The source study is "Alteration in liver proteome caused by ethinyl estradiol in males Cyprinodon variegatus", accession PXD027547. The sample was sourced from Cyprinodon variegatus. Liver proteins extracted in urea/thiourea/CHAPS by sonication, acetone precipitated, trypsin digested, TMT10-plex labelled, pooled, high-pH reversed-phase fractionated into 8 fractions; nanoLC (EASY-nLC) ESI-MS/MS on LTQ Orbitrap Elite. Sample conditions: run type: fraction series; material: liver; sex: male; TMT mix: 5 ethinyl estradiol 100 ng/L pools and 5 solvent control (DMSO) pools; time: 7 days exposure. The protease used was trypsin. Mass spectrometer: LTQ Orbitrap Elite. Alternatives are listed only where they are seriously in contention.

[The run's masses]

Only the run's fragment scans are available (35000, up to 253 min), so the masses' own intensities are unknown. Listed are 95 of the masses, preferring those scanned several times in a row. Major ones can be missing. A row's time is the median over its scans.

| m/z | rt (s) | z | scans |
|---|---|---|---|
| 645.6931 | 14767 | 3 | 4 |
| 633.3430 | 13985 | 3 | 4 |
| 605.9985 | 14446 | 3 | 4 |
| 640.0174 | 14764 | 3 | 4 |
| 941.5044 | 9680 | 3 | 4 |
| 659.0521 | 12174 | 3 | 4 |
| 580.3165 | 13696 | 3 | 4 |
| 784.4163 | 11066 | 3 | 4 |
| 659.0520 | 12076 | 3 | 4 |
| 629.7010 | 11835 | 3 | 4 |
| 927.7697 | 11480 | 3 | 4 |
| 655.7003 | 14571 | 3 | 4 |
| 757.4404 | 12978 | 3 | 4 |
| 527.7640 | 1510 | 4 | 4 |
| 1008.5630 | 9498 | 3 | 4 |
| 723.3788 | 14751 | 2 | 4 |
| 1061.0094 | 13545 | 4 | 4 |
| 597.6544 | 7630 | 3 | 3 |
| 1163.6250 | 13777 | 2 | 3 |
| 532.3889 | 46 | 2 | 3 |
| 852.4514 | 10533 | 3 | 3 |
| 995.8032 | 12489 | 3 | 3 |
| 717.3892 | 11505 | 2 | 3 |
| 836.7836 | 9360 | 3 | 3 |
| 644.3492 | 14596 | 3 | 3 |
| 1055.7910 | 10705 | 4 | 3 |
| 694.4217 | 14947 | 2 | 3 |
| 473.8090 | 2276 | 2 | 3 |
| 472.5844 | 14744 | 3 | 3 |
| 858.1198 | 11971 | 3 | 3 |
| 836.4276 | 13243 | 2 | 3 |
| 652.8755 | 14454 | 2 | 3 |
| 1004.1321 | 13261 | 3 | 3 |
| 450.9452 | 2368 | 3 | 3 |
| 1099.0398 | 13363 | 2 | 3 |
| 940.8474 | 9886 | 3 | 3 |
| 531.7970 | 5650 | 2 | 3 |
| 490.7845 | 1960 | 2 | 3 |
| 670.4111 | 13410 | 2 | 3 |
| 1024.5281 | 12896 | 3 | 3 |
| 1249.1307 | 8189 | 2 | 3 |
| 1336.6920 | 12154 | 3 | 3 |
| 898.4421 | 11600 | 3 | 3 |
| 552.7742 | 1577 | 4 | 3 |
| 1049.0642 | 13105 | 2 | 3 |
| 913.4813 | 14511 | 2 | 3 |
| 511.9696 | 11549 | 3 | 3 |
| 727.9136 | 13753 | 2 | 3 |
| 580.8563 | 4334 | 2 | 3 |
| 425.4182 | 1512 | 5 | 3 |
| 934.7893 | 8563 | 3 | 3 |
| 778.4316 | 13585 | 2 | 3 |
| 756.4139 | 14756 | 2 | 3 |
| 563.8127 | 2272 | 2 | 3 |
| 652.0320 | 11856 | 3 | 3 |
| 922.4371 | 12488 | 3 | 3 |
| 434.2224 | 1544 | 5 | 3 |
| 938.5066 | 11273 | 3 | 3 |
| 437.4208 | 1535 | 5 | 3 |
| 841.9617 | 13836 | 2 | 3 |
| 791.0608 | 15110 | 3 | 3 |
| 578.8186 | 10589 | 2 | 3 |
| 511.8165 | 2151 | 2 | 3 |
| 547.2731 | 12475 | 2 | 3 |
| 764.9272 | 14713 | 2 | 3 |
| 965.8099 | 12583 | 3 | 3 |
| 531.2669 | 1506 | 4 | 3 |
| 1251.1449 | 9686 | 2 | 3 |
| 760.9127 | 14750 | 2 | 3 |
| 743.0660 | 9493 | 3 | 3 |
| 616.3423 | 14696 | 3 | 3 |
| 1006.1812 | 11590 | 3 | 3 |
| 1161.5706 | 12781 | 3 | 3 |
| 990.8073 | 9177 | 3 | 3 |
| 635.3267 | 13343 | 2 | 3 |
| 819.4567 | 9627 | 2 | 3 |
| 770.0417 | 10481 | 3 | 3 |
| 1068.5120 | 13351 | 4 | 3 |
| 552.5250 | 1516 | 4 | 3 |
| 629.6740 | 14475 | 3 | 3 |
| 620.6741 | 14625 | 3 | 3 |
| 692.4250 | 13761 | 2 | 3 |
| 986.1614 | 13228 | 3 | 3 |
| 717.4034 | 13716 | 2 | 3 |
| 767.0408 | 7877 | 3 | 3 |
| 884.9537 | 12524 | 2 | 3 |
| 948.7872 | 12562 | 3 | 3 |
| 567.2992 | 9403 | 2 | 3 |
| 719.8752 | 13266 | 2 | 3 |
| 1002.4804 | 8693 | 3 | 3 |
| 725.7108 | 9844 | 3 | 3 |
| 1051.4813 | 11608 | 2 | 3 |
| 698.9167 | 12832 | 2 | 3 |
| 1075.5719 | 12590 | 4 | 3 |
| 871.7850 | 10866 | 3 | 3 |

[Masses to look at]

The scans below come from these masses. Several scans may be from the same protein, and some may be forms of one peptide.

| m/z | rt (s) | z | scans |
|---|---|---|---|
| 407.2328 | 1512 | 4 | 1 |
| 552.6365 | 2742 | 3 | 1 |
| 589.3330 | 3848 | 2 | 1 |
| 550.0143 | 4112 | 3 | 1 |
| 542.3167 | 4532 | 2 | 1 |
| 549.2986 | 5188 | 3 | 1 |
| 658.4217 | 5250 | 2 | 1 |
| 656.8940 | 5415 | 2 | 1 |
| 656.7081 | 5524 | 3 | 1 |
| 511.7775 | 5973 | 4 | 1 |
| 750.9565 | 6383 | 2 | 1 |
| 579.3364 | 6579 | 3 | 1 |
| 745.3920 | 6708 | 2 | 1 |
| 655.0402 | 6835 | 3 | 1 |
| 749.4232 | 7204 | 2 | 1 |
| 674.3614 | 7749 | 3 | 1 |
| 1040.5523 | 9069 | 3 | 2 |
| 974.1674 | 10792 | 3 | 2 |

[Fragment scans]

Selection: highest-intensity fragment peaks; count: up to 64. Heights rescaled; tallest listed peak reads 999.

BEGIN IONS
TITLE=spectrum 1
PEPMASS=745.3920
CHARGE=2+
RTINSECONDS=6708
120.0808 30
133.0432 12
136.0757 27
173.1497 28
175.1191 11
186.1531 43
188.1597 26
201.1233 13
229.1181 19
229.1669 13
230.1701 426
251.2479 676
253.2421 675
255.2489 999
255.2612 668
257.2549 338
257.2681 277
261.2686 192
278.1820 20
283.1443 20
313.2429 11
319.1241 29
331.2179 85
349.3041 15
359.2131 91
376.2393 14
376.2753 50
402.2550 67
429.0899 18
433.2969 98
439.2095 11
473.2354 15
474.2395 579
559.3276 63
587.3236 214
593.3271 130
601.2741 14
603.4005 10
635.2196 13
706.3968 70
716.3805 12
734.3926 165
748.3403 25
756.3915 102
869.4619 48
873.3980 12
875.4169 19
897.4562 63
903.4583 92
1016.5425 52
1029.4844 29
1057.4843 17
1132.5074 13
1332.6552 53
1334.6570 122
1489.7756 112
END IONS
First choice: [+229.1629]-EDIFYC[+57.0215]GK[+229.1629] (0.99)
What each peak is: 376.2753 -> y1, 433.2969 -> y2, 593.3271 -> y3, 756.3915 -> y4, 903.4583 -> y5, 1016.5425 -> y6, 359.2131 -> b1, 474.2395 -> b2, 587.3236 -> b3, 734.3926 -> b4, 897.4562 -> b5, 1057.4843 -> b6, 716.3805 -> b4-H2O, 331.2179 -> a1, 559.3276 -> a3, 706.3968 -> a4, 869.4619 -> a5, 1029.4844 -> a6, 1489.7756 -> parent, 120.0808 -> immonium F, 133.0432 -> immonium C(cam), 136.0757 -> immonium Y, 230.1701 -> whole tag

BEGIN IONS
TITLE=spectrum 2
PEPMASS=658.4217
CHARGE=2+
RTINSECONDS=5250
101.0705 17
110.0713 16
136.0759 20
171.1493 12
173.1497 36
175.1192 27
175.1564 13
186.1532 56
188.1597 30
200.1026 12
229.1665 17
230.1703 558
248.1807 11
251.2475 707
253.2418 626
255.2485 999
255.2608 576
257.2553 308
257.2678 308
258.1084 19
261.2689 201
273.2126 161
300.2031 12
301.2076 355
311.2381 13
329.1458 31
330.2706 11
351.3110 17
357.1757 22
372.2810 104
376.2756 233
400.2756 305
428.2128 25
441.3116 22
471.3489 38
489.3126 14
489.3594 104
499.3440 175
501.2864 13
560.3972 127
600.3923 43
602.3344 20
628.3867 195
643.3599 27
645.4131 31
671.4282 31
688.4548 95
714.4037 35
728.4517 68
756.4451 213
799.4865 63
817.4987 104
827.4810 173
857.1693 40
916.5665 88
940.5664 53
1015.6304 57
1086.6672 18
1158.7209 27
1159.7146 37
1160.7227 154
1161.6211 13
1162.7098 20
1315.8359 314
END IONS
First choice: [+229.1629]-AVVEQAIK[+229.1629] (0.99)
What each peak is: 376.2756 -> y1, 489.3594 -> y2, 560.3972 -> y3, 688.4548 -> y4, 817.4987 -> y5, 916.5665 -> y6, 1015.6304 -> y7, 301.2076 -> b1, 400.2756 -> b2, 499.3440 -> b3, 628.3867 -> b4, 756.4451 -> b5, 827.4810 -> b6, 940.5664 -> b7, 671.4282 -> y4-NH3, 799.4865 -> y5-H2O, 273.2126 -> a1, 372.2810 -> a2, 471.3489 -> a3, 600.3923 -> a4, 728.4517 -> a5, 1315.8359 -> parent, 329.1458 -> EQA internal, 357.1757 -> VEQ internal, 428.2128 -> VEQA internal, 101.0705 -> immonium Q, 230.1703 -> whole tag

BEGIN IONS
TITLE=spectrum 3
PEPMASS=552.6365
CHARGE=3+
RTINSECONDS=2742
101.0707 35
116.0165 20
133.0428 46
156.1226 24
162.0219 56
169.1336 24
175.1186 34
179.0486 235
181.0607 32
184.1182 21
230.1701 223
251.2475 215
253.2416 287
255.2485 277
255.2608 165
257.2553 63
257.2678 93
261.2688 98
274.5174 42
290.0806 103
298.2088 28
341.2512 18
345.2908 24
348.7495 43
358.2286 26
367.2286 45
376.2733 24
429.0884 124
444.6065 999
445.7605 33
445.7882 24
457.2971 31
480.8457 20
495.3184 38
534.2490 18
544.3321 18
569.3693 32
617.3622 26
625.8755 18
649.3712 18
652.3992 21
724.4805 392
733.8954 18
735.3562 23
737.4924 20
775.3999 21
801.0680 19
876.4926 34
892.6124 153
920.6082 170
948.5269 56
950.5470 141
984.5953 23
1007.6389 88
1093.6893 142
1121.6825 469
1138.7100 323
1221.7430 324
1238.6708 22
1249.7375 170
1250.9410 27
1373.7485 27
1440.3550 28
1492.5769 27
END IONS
First choice: [+229.1629]-HK[+229.1629]PVSNQVEC[+57.0215] (0.99)
What each peak is: 179.0486 -> y1, 367.2286 -> b1, 184.1182 -> b1++, 724.4805 -> b2, 920.6082 -> b4, 1007.6389 -> b5, 1121.6825 -> b6, 1249.7375 -> b7, 290.0806 -> y2-H2O, 495.3184 -> b5-H2O++, 892.6124 -> a4, 1093.6893 -> a6, 1221.7430 -> a7, 101.0707 -> immonium Q, 133.0428 -> immonium C(cam), 230.1701 -> whole tag

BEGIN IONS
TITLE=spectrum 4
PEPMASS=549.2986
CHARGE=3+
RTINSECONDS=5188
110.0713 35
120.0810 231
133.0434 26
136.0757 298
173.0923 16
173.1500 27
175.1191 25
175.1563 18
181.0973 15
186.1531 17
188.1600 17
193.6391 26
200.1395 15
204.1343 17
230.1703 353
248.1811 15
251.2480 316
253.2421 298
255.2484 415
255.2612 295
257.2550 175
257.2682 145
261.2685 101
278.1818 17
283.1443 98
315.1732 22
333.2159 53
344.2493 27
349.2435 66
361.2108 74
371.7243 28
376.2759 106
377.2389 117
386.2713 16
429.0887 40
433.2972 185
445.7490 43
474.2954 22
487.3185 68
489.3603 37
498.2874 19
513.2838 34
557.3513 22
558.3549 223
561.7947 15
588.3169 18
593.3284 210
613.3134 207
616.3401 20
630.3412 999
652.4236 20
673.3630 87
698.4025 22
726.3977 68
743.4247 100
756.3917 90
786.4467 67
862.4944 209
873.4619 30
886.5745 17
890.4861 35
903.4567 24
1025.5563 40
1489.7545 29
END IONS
Relative to scan 1, the neutral mass is about 156.10 Da heavier. Recurring here: that scan's y1, y2, y3, y4 and y5. Moved by the same mass: scan 1's b2 to 630.3412 (b3 here), b3 to 743.4247 (b4 here), b4 to 890.4861 (b5 here).
First choice: [+229.1629]-REDIFYC[+57.0215]GK[+229.1629] (0.99)
What each peak is: 376.2759 -> y1, 433.2972 -> y2, 593.3284 -> y3, 756.3917 -> y4, 903.4567 -> y5, 386.2713 -> b1, 193.6391 -> b1++, 630.3412 -> b3, 743.4247 -> b4, 890.4861 -> b5, 445.7490 -> b5++, 498.2874 -> b2-NH3, 613.3134 -> b3-NH3, 726.3977 -> b4-NH3, 873.4619 -> b5-NH3, 487.3185 -> a2, 862.4944 -> a5, 120.0810 -> immonium F, 133.0434 -> immonium C(cam), 136.0757 -> immonium Y, 230.1703 -> whole tag

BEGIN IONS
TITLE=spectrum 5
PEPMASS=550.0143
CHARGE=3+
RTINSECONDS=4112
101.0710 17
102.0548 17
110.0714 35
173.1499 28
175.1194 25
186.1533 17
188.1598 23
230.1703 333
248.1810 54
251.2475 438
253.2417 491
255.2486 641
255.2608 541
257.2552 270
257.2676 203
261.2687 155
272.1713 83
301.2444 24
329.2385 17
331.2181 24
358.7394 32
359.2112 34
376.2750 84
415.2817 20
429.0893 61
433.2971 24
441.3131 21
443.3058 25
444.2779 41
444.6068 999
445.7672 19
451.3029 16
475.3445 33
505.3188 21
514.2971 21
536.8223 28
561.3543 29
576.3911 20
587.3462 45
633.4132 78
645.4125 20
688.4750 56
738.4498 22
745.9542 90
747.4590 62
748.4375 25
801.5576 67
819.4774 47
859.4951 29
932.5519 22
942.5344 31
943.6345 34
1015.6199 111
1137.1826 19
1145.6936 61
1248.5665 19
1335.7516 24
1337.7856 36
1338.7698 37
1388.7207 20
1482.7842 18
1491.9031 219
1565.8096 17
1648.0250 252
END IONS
First choice: [+229.1629]-EK[+229.1629]IADGTVK[+229.1629] (0.90)
What each peak is: 376.2750 -> y1, 475.3445 -> y2, 576.3911 -> y3, 633.4132 -> y4, 748.4375 -> y5, 819.4774 -> y6, 932.5519 -> y7, 645.4125 -> y8++, 359.2112 -> b1, 358.7394 -> b2++, 415.2817 -> b3++, 1015.6199 -> b5, 536.8223 -> b6++, 587.3462 -> b7++, 331.2181 -> a1, 688.4750 -> a2, 801.5576 -> a3, 1648.0250 -> parent, 102.0548 -> immonium E, 230.1703 -> whole tag

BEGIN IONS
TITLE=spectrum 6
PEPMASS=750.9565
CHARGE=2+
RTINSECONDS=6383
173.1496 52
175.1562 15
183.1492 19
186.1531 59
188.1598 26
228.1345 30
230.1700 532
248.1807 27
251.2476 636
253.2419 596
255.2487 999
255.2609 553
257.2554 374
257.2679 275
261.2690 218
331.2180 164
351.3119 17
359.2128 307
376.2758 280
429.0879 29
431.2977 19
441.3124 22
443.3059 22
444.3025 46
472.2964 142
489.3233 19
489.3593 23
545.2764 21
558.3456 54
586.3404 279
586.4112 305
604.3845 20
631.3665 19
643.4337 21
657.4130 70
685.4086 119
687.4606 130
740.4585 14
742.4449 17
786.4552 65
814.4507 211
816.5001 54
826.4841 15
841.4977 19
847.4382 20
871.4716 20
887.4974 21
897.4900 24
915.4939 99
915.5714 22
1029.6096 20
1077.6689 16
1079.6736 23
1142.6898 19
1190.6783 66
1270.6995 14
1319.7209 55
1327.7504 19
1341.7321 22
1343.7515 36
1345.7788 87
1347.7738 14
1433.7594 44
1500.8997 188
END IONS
First choice: [+229.1629]-ELNVETPIK[+229.1629] (0.99)
What each peak is: 376.2758 -> y1, 489.3593 -> y2, 586.4112 -> y3, 687.4606 -> y4, 816.5001 -> y5, 915.5714 -> y6, 1029.6096 -> y7, 1142.6898 -> y8, 359.2128 -> b1, 472.2964 -> b2, 586.3404 -> b3, 685.4086 -> b4, 814.4507 -> b5, 915.4939 -> b6, 897.4900 -> b6-H2O, 331.2180 -> a1, 444.3025 -> a2, 558.3456 -> a3, 657.4130 -> a4, 786.4552 -> a5, 887.4974 -> a6, 742.4449 -> parent-NH3++, 1500.8997 -> parent, 230.1700 -> whole tag
Probably mixed in: [+229.1629]-K[+229.1629]PYVEDENLVEVK[+229.1629], charge 3, m/z 750.44; its peaks: 604.3845 -> y3, 1190.6783 -> b6, 1319.7209 -> b7, 1433.7594 -> b8

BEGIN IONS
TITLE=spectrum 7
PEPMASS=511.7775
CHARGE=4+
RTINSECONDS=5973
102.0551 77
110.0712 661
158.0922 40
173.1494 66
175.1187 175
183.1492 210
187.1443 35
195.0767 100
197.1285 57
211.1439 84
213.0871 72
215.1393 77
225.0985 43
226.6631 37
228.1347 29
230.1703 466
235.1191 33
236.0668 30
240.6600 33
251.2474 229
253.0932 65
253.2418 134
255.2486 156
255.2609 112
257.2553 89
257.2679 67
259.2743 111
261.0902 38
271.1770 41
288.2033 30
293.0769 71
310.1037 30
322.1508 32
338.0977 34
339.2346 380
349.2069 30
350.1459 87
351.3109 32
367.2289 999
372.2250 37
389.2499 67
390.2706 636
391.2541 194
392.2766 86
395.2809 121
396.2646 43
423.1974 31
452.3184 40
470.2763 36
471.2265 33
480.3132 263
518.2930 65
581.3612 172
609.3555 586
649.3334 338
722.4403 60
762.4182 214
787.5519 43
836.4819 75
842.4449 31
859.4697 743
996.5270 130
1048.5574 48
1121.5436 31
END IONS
First choice: [+229.1629]-HLEINPDHPIMETLR (0.99)
What each peak is: 175.1187 -> y1, 288.2033 -> y2, 389.2499 -> y3, 518.2930 -> y4, 649.3334 -> y5, 762.4182 -> y6, 859.4697 -> y7, 996.5270 -> y8, 367.2289 -> b1, 480.3132 -> b2, 240.6600 -> b2++, 609.3555 -> b3, 722.4403 -> b4, 836.4819 -> b5, 1048.5574 -> b7, 158.0922 -> y1-NH3, 271.1770 -> y2-NH3, 372.2250 -> y3-NH3, 842.4449 -> y7-NH3, 339.2346 -> a1, 452.3184 -> a2, 581.3612 -> a3, 183.1492 -> PI-CO internal, 187.1443 -> TL-CO internal, 197.1285 -> TL-H2O internal, 211.1439 -> PI internal, 213.0871 -> PD internal, 215.1393 -> TL internal, 225.0985 -> DH-CO internal, 228.1347 -> IN internal, 235.1191 -> HP internal, 253.0932 -> DH internal, 261.0902 -> ME internal, 350.1459 -> PDH internal, 471.2265 -> PIME internal, 102.0551 -> immonium E, 110.0712 -> immonium H, 230.1703 -> whole tag

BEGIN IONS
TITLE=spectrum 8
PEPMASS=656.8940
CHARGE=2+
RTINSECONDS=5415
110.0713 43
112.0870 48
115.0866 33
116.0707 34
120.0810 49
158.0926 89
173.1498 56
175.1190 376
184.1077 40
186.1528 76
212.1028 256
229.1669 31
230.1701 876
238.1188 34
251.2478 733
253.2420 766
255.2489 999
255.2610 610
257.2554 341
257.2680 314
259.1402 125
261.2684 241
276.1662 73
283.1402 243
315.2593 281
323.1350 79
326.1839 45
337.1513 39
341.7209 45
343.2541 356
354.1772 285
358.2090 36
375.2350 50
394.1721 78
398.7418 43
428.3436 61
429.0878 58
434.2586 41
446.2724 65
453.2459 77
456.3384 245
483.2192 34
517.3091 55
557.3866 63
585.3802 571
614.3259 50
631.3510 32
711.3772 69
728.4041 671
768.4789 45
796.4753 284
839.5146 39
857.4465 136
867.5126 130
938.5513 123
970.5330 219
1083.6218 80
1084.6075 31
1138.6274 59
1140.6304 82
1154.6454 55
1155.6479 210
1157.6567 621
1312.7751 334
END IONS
First choice: [+229.1629]-LIEPNAAVTR (0.99)
What each peak is: 175.1190 -> y1, 276.1662 -> y2, 375.2350 -> y3, 446.2724 -> y4, 517.3091 -> y5, 631.3510 -> y6, 728.4041 -> y7, 857.4465 -> y8, 970.5330 -> y9, 343.2541 -> b1, 456.3384 -> b2, 585.3802 -> b3, 796.4753 -> b5, 867.5126 -> b6, 938.5513 -> b7, 158.0926 -> y1-NH3, 259.1402 -> y2-NH3, 358.2090 -> y3-NH3, 614.3259 -> y6-NH3, 711.3772 -> y7-NH3, 315.2593 -> a1, 428.3436 -> a2, 557.3866 -> a3, 768.4789 -> a5, 839.5146 -> a6, 1312.7751 -> parent, 283.1402 -> PNA internal, 354.1772 -> PNAA internal, 453.2459 -> PNAAV internal, 112.0870 -> immonium R-NH3, 230.1701 -> whole tag

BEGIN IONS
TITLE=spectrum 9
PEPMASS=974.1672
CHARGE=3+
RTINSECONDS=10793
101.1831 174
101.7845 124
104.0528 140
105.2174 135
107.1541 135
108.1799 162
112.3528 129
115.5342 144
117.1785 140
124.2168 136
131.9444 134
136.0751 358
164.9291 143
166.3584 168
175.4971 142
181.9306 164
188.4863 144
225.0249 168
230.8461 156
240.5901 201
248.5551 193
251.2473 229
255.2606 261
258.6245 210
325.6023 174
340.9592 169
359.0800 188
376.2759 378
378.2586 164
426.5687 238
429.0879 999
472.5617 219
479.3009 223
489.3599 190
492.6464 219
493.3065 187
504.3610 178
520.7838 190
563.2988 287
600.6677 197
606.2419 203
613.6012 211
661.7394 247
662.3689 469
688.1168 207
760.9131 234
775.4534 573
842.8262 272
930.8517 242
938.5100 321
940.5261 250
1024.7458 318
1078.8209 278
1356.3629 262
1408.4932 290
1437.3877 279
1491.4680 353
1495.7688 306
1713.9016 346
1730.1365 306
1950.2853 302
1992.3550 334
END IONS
First choice: [+229.1629]-GFEVLYMTEPIDEYC[+57.0215]VQQLK[+229.1629] (0.90)
What each peak is: 376.2759 -> y1, 489.3599 -> y2, 563.2988 -> b3, 662.3689 -> b4, 775.4534 -> b5, 938.5100 -> b6, 104.0528 -> immonium M, 136.0751 -> immonium Y

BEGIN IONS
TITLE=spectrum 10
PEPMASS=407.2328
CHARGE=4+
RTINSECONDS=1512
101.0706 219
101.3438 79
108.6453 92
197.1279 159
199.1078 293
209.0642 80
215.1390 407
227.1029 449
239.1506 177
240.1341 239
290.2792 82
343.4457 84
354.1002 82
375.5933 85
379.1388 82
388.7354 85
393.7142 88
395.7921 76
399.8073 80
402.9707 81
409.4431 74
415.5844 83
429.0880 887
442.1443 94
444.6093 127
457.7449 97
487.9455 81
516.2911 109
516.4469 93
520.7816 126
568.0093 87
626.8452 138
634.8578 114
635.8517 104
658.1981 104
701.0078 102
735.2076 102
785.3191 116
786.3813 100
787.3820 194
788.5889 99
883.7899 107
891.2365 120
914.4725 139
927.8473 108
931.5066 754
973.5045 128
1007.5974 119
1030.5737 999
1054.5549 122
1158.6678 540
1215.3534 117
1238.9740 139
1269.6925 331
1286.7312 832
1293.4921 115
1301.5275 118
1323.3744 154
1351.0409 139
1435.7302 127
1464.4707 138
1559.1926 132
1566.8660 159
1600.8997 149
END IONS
First choice: no reliable match

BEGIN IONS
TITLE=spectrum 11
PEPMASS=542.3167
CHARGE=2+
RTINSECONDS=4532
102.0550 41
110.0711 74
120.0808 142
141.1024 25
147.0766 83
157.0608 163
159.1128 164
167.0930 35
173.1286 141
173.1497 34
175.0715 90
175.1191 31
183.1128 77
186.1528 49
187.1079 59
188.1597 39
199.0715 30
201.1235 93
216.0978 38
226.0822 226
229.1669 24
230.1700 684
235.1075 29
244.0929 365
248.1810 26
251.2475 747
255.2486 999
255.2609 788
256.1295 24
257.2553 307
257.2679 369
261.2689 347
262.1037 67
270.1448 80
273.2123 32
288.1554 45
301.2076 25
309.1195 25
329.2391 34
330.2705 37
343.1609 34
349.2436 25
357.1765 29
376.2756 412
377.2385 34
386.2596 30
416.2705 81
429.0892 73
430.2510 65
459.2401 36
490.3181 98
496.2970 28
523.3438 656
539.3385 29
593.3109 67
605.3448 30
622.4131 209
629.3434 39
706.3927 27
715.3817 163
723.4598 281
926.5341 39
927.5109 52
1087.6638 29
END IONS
First choice: no confident match

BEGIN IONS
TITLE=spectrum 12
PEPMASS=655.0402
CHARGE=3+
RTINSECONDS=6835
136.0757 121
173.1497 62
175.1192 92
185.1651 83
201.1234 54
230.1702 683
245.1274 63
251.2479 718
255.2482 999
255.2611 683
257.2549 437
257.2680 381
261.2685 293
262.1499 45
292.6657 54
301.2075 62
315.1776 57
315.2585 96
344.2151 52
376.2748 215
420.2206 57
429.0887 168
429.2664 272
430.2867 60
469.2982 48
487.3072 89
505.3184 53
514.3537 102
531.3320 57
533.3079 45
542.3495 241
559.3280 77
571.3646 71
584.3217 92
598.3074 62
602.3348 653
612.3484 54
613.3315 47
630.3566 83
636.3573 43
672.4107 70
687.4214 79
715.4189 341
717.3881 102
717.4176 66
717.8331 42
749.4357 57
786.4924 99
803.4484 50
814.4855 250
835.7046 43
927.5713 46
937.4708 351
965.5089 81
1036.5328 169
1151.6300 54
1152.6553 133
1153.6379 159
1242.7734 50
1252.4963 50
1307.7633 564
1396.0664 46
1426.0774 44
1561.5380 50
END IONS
First choice: EK[+229.1629]DIVIVGYSPLGTSR (0.99)
What each peak is: 175.1192 -> y1, 262.1499 -> y2, 420.2206 -> y4, 533.3079 -> y5, 630.3566 -> y6, 717.3881 -> y7, 937.4708 -> y9, 1036.5328 -> y10, 487.3072 -> b2, 602.3348 -> b3, 715.4189 -> b4, 814.4855 -> b5, 927.5713 -> b6, 245.1274 -> y2-NH3, 612.3484 -> y6-H2O, 613.3315 -> y6-NH3, 469.2982 -> b2-H2O, 584.3217 -> b3-H2O, 292.6657 -> b3-H2O++, 687.4214 -> a4, 786.4924 -> a5, 136.0757 -> immonium Y, 230.1702 -> whole tag

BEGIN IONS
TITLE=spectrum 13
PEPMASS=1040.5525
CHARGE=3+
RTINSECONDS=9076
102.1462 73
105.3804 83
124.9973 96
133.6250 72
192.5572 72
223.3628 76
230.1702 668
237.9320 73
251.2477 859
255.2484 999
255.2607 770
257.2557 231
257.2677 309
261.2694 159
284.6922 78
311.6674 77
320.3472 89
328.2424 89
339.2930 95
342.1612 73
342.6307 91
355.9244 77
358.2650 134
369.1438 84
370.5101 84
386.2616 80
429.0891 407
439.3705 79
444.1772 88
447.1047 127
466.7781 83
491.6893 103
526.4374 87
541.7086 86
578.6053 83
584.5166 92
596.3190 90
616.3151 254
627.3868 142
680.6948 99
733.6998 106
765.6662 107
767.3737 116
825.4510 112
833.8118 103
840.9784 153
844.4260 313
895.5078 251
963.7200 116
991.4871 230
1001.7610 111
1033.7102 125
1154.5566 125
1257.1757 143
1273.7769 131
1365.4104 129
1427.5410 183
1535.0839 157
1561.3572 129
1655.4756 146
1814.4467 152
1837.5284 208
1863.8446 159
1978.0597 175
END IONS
First choice: [+229.1629]-GVDDLDFYIGDEAIDK[+229.1629]PSYATK[+229.1629] (0.90)
What each peak is: 895.5078 -> y6, 840.9784 -> y11++, 386.2616 -> b2, 616.3151 -> b4, 844.4260 -> b6, 991.4871 -> b7, 1154.5566 -> b8, 358.2650 -> a2, 230.1702 -> whole tag

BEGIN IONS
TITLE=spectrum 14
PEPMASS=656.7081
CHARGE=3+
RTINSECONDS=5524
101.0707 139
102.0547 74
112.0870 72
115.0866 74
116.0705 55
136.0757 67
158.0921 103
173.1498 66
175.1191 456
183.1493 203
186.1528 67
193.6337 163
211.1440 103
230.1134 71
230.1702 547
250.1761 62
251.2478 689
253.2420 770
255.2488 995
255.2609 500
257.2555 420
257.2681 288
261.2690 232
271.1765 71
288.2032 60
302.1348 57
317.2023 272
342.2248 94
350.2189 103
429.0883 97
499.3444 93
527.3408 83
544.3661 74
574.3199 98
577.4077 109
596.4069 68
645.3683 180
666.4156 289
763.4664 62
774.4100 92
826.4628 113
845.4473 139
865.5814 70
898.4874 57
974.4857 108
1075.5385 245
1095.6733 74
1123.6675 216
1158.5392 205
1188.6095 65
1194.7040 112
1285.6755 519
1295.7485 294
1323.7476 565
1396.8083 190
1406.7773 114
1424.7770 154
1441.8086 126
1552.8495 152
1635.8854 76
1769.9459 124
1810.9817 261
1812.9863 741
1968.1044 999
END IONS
First choice: [+229.1629]-SPLRPLTEAETQQLR (0.99)
What each peak is: 175.1191 -> y1, 288.2032 -> y2, 645.3683 -> y5, 774.4100 -> y6, 845.4473 -> y7, 974.4857 -> y8, 1075.5385 -> y9, 1285.6755 -> y11, 826.4628 -> y14++, 317.2023 -> b1, 527.3408 -> b3, 342.2248 -> b4++, 1123.6675 -> b8, 1194.7040 -> b9, 1323.7476 -> b10, 1552.8495 -> b12, 158.0921 -> y1-NH3, 271.1765 -> y2-NH3, 666.4156 -> b4-NH3, 763.4664 -> b5-NH3, 1406.7773 -> b11-H2O, 499.3444 -> a3, 1095.6733 -> a8, 1295.7485 -> a10, 1968.1044 -> parent, 302.1348 -> TEA internal, 101.0707 -> immonium Q, 102.0547 -> immonium E, 112.0870 -> immonium R-NH3, 230.1702 -> whole tag

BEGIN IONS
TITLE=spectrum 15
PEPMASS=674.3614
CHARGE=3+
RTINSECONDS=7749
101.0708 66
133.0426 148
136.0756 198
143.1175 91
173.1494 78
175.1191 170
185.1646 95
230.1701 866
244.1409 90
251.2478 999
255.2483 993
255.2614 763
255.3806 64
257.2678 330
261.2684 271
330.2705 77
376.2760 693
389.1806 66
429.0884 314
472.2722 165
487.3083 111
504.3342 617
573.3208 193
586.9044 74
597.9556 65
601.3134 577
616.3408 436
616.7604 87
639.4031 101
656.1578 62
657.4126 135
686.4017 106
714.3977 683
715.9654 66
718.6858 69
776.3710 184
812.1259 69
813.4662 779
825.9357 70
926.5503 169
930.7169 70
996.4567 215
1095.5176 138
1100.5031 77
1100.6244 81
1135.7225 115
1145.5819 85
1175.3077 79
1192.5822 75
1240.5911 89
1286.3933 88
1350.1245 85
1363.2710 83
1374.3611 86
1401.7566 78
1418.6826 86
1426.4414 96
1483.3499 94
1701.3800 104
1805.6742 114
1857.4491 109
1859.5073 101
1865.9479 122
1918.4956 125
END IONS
First choice: [+229.1629]-QNEIVIVGYC[+57.0215]PLGSSR (0.99)
What each peak is: 175.1191 -> y1, 616.3408 -> y6, 776.3710 -> y7, 996.4567 -> y9, 1095.5176 -> y10, 472.2722 -> b2, 601.3134 -> b3, 714.3977 -> b4, 813.4662 -> b5, 926.5503 -> b6, 244.1409 -> y2-H2O, 389.1806 -> y4-NH3, 573.3208 -> a3, 686.4017 -> a4, 101.0708 -> immonium Q, 133.0426 -> immonium C(cam), 136.0756 -> immonium Y, 230.1701 -> whole tag

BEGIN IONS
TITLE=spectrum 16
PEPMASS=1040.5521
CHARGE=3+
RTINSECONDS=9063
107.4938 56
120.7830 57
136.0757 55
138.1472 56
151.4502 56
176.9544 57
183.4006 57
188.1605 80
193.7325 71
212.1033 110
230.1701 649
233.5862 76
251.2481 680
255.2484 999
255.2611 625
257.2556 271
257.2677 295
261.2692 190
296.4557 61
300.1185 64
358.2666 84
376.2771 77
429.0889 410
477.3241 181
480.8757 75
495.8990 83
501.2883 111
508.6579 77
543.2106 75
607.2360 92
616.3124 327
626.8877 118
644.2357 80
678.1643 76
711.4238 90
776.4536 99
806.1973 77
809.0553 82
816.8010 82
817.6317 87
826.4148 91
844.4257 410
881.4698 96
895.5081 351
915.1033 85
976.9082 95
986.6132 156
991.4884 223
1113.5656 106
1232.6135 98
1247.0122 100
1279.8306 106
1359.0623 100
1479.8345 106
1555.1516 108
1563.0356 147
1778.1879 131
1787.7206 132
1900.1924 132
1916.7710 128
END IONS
The same precursor as scan 13 and at about the same time. The peaks in common include that scan's b4, b6, b7 and y6.
First choice: [+229.1629]-GVDDLDFYIGDEAIDK[+229.1629]PSYATK[+229.1629] (0.90)
What each peak is: 376.2771 -> y1, 477.3241 -> y2, 711.4238 -> y4, 895.5081 -> y6, 626.8877 -> y7++, 776.4536 -> y10++, 501.2883 -> b3, 616.3124 -> b4, 844.4257 -> b6, 991.4884 -> b7, 826.4148 -> b6-H2O, 358.2666 -> a2, 136.0757 -> immonium Y, 230.1701 -> whole tag

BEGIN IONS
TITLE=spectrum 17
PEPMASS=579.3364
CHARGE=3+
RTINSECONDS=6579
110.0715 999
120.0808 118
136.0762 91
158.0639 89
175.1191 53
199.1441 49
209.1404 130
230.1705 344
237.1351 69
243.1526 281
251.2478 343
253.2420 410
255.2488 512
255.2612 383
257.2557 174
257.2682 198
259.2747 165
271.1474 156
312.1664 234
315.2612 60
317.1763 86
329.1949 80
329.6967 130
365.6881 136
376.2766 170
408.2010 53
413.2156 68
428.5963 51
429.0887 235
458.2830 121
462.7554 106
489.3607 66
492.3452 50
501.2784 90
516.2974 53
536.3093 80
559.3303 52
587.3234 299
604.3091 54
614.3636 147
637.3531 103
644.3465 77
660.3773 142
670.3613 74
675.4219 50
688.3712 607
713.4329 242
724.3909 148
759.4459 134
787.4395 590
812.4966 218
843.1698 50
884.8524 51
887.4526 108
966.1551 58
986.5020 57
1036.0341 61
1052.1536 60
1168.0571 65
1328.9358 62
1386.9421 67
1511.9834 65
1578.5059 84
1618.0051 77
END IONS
First choice: [+229.1629]-LDETVHVVIATPGR (0.99)
What each peak is: 175.1191 -> y1, 329.1949 -> y3, 501.2784 -> y5, 614.3636 -> y6, 713.4329 -> y7, 812.4966 -> y8, 458.2830 -> b2, 587.3234 -> b3, 688.3712 -> b4, 787.4395 -> b5, 462.7554 -> b6++, 312.1664 -> y3-NH3, 413.2156 -> y4-NH3, 516.2974 -> y10-NH3++, 670.3613 -> b4-H2O, 315.2612 -> a1, 559.3303 -> a3, 660.3773 -> a4, 759.4459 -> a5, 110.0715 -> immonium H, 230.1705 -> whole tag

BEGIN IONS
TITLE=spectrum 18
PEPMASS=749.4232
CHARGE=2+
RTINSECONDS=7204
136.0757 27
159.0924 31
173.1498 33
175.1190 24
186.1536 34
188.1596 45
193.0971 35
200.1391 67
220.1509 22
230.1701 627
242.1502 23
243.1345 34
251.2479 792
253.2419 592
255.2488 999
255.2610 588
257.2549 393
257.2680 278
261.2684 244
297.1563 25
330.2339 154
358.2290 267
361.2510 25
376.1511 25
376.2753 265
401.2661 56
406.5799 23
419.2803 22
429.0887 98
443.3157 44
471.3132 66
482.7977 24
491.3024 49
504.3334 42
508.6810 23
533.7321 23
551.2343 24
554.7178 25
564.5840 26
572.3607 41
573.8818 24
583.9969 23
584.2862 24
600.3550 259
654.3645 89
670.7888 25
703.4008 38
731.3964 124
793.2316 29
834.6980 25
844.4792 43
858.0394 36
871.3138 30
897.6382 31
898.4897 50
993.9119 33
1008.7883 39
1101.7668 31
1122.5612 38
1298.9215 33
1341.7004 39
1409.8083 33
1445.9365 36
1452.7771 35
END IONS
First choice: [+229.1629]-QLEMLYDK[+229.1629] (0.99)
What each peak is: 376.2753 -> y1, 491.3024 -> y2, 654.3645 -> y3, 898.4897 -> y5, 358.2290 -> b1, 471.3132 -> b2, 600.3550 -> b3, 731.3964 -> b4, 844.4792 -> b5, 1122.5612 -> b7, 330.2339 -> a1, 443.3157 -> a2, 572.3607 -> a3, 703.4008 -> a4, 136.0757 -> immonium Y, 230.1701 -> whole tag

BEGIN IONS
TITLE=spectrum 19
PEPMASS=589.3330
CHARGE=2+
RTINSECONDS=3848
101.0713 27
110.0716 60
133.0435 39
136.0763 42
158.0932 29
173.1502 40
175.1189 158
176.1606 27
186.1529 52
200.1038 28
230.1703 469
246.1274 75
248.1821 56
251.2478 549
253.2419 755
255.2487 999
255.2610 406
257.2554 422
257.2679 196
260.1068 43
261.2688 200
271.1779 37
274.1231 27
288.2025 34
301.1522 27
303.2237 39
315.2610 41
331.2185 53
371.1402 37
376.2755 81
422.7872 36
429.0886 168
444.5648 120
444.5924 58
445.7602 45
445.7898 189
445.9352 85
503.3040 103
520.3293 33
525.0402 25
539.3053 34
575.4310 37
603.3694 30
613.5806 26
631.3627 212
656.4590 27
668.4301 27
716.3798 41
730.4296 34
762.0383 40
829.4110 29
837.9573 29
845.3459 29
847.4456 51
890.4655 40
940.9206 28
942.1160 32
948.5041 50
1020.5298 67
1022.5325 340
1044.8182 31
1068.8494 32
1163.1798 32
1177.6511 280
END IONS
First choice: [+229.1629]-TTAQVC[+57.0215]LR (0.90)
What each peak is: 175.1189 -> y1, 288.2025 -> y2, 847.4456 -> y7, 331.2185 -> b1, 503.3040 -> b3, 631.3627 -> b4, 730.4296 -> b5, 890.4655 -> b6, 158.0932 -> y1-NH3, 271.1779 -> y2-NH3, 303.2237 -> a1, 603.3694 -> a4, 1177.6511 -> parent, 101.0713 -> immonium Q, 133.0435 -> immonium C(cam), 230.1703 -> whole tag

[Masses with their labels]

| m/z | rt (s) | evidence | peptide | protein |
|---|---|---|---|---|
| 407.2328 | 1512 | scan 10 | not assigned | - |
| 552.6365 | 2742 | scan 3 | [+229.1629]-HK[+229.1629]PVSNQVEC[+57.0215] | Aldo-keto reductase family 1 member D1 (A0A3Q2CBN5) |
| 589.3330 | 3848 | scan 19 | [+229.1629]-TTAQVC[+57.0215]LR | Aldo-keto reductase family 1 member D1 (A0A3Q2CBN5) |
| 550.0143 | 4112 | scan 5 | [+229.1629]-EK[+229.1629]IADGTVK[+229.1629] | Aldo-keto reductase family 1 member D1 (A0A3Q2CBN5) |
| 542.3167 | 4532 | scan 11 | not assigned | - |
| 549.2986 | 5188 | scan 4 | [+229.1629]-REDIFYC[+57.0215]GK[+229.1629] | Aldo-keto reductase family 1 member D1 (A0A3Q2CBN5) |
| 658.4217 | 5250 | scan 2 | [+229.1629]-AVVEQAIK[+229.1629] | MYG1 exonuclease (A0A3Q2CRR2) |
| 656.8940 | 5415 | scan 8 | [+229.1629]-LIEPNAAVTR | 4-hydroxy-2-oxoglutarate aldolase, mitochondrial (A0A3Q2CAN0) |
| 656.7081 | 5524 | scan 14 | [+229.1629]-SPLRPLTEAETQQLR | 4-hydroxy-2-oxoglutarate aldolase, mitochondrial (A0A3Q2CAN0) |
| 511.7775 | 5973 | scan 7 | [+229.1629]-HLEINPDHPIMETLR | Heat shock protein 90, alpha (cytosolic), class B member 1 (A0A3Q2DPU2) |
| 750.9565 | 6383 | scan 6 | [+229.1629]-ELNVETPIK[+229.1629] | MYG1 exonuclease (A0A3Q2CRR2) |
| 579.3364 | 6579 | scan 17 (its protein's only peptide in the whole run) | [+229.1629]-LDETVHVVIATPGR | RNA helicase (A0A3Q2E158) (rests on one peptide) |
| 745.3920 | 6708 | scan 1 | [+229.1629]-EDIFYC[+57.0215]GK[+229.1629] | Aldo-keto reductase family 1 member D1 (A0A3Q2CBN5) |
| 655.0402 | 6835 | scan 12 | EK[+229.1629]DIVIVGYSPLGTSR | Aldo-keto reductase family 1 member D1 (A0A3Q2CBN5) |
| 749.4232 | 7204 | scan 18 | [+229.1629]-QLEMLYDK[+229.1629] | MYG1 exonuclease (A0A3Q2CRR2) |
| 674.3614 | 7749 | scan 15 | [+229.1629]-QNEIVIVGYC[+57.0215]PLGSSR | a variant or close relative of Aldo-keto reductase family 1 member D1 (A0A3Q2CBN5) |
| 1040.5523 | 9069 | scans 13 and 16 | [+229.1629]-GVDDLDFYIGDEAIDK[+229.1629]PSYATK[+229.1629] | ACTR3 |
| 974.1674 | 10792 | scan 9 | [+229.1629]-GFEVLYMTEPIDEYC[+57.0215]VQQLK[+229.1629] | Heat shock protein 90, alpha (cytosolic), class B member 1 (A0A3Q2DPU2) |

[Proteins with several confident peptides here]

- Scans 1, 3, 4, 5, 12, 15 and 19: 7 peptides of Aldo-keto reductase family 1 member D1 (A0A3Q2CBN5) or of its close relatives.
- Scans 2, 6 and 18: 3 peptides of MYG1 exonuclease (A0A3Q2CRR2). These scans cover residues 176-183, 263-270 and 301-309 of its 397 residues.
- Scans 7 and 9: 2 peptides of Heat shock protein 90, alpha (cytosolic), class B member 1 (A0A3Q2DPU2). These scans cover residues 506-525 and 624-638 of its 724 residues.
- Scans 8 and 14: 2 peptides of 4-hydroxy-2-oxoglutarate aldolase, mitochondrial (A0A3Q2CAN0). These scans cover residues 266-275 and 298-312 of its 321 residues.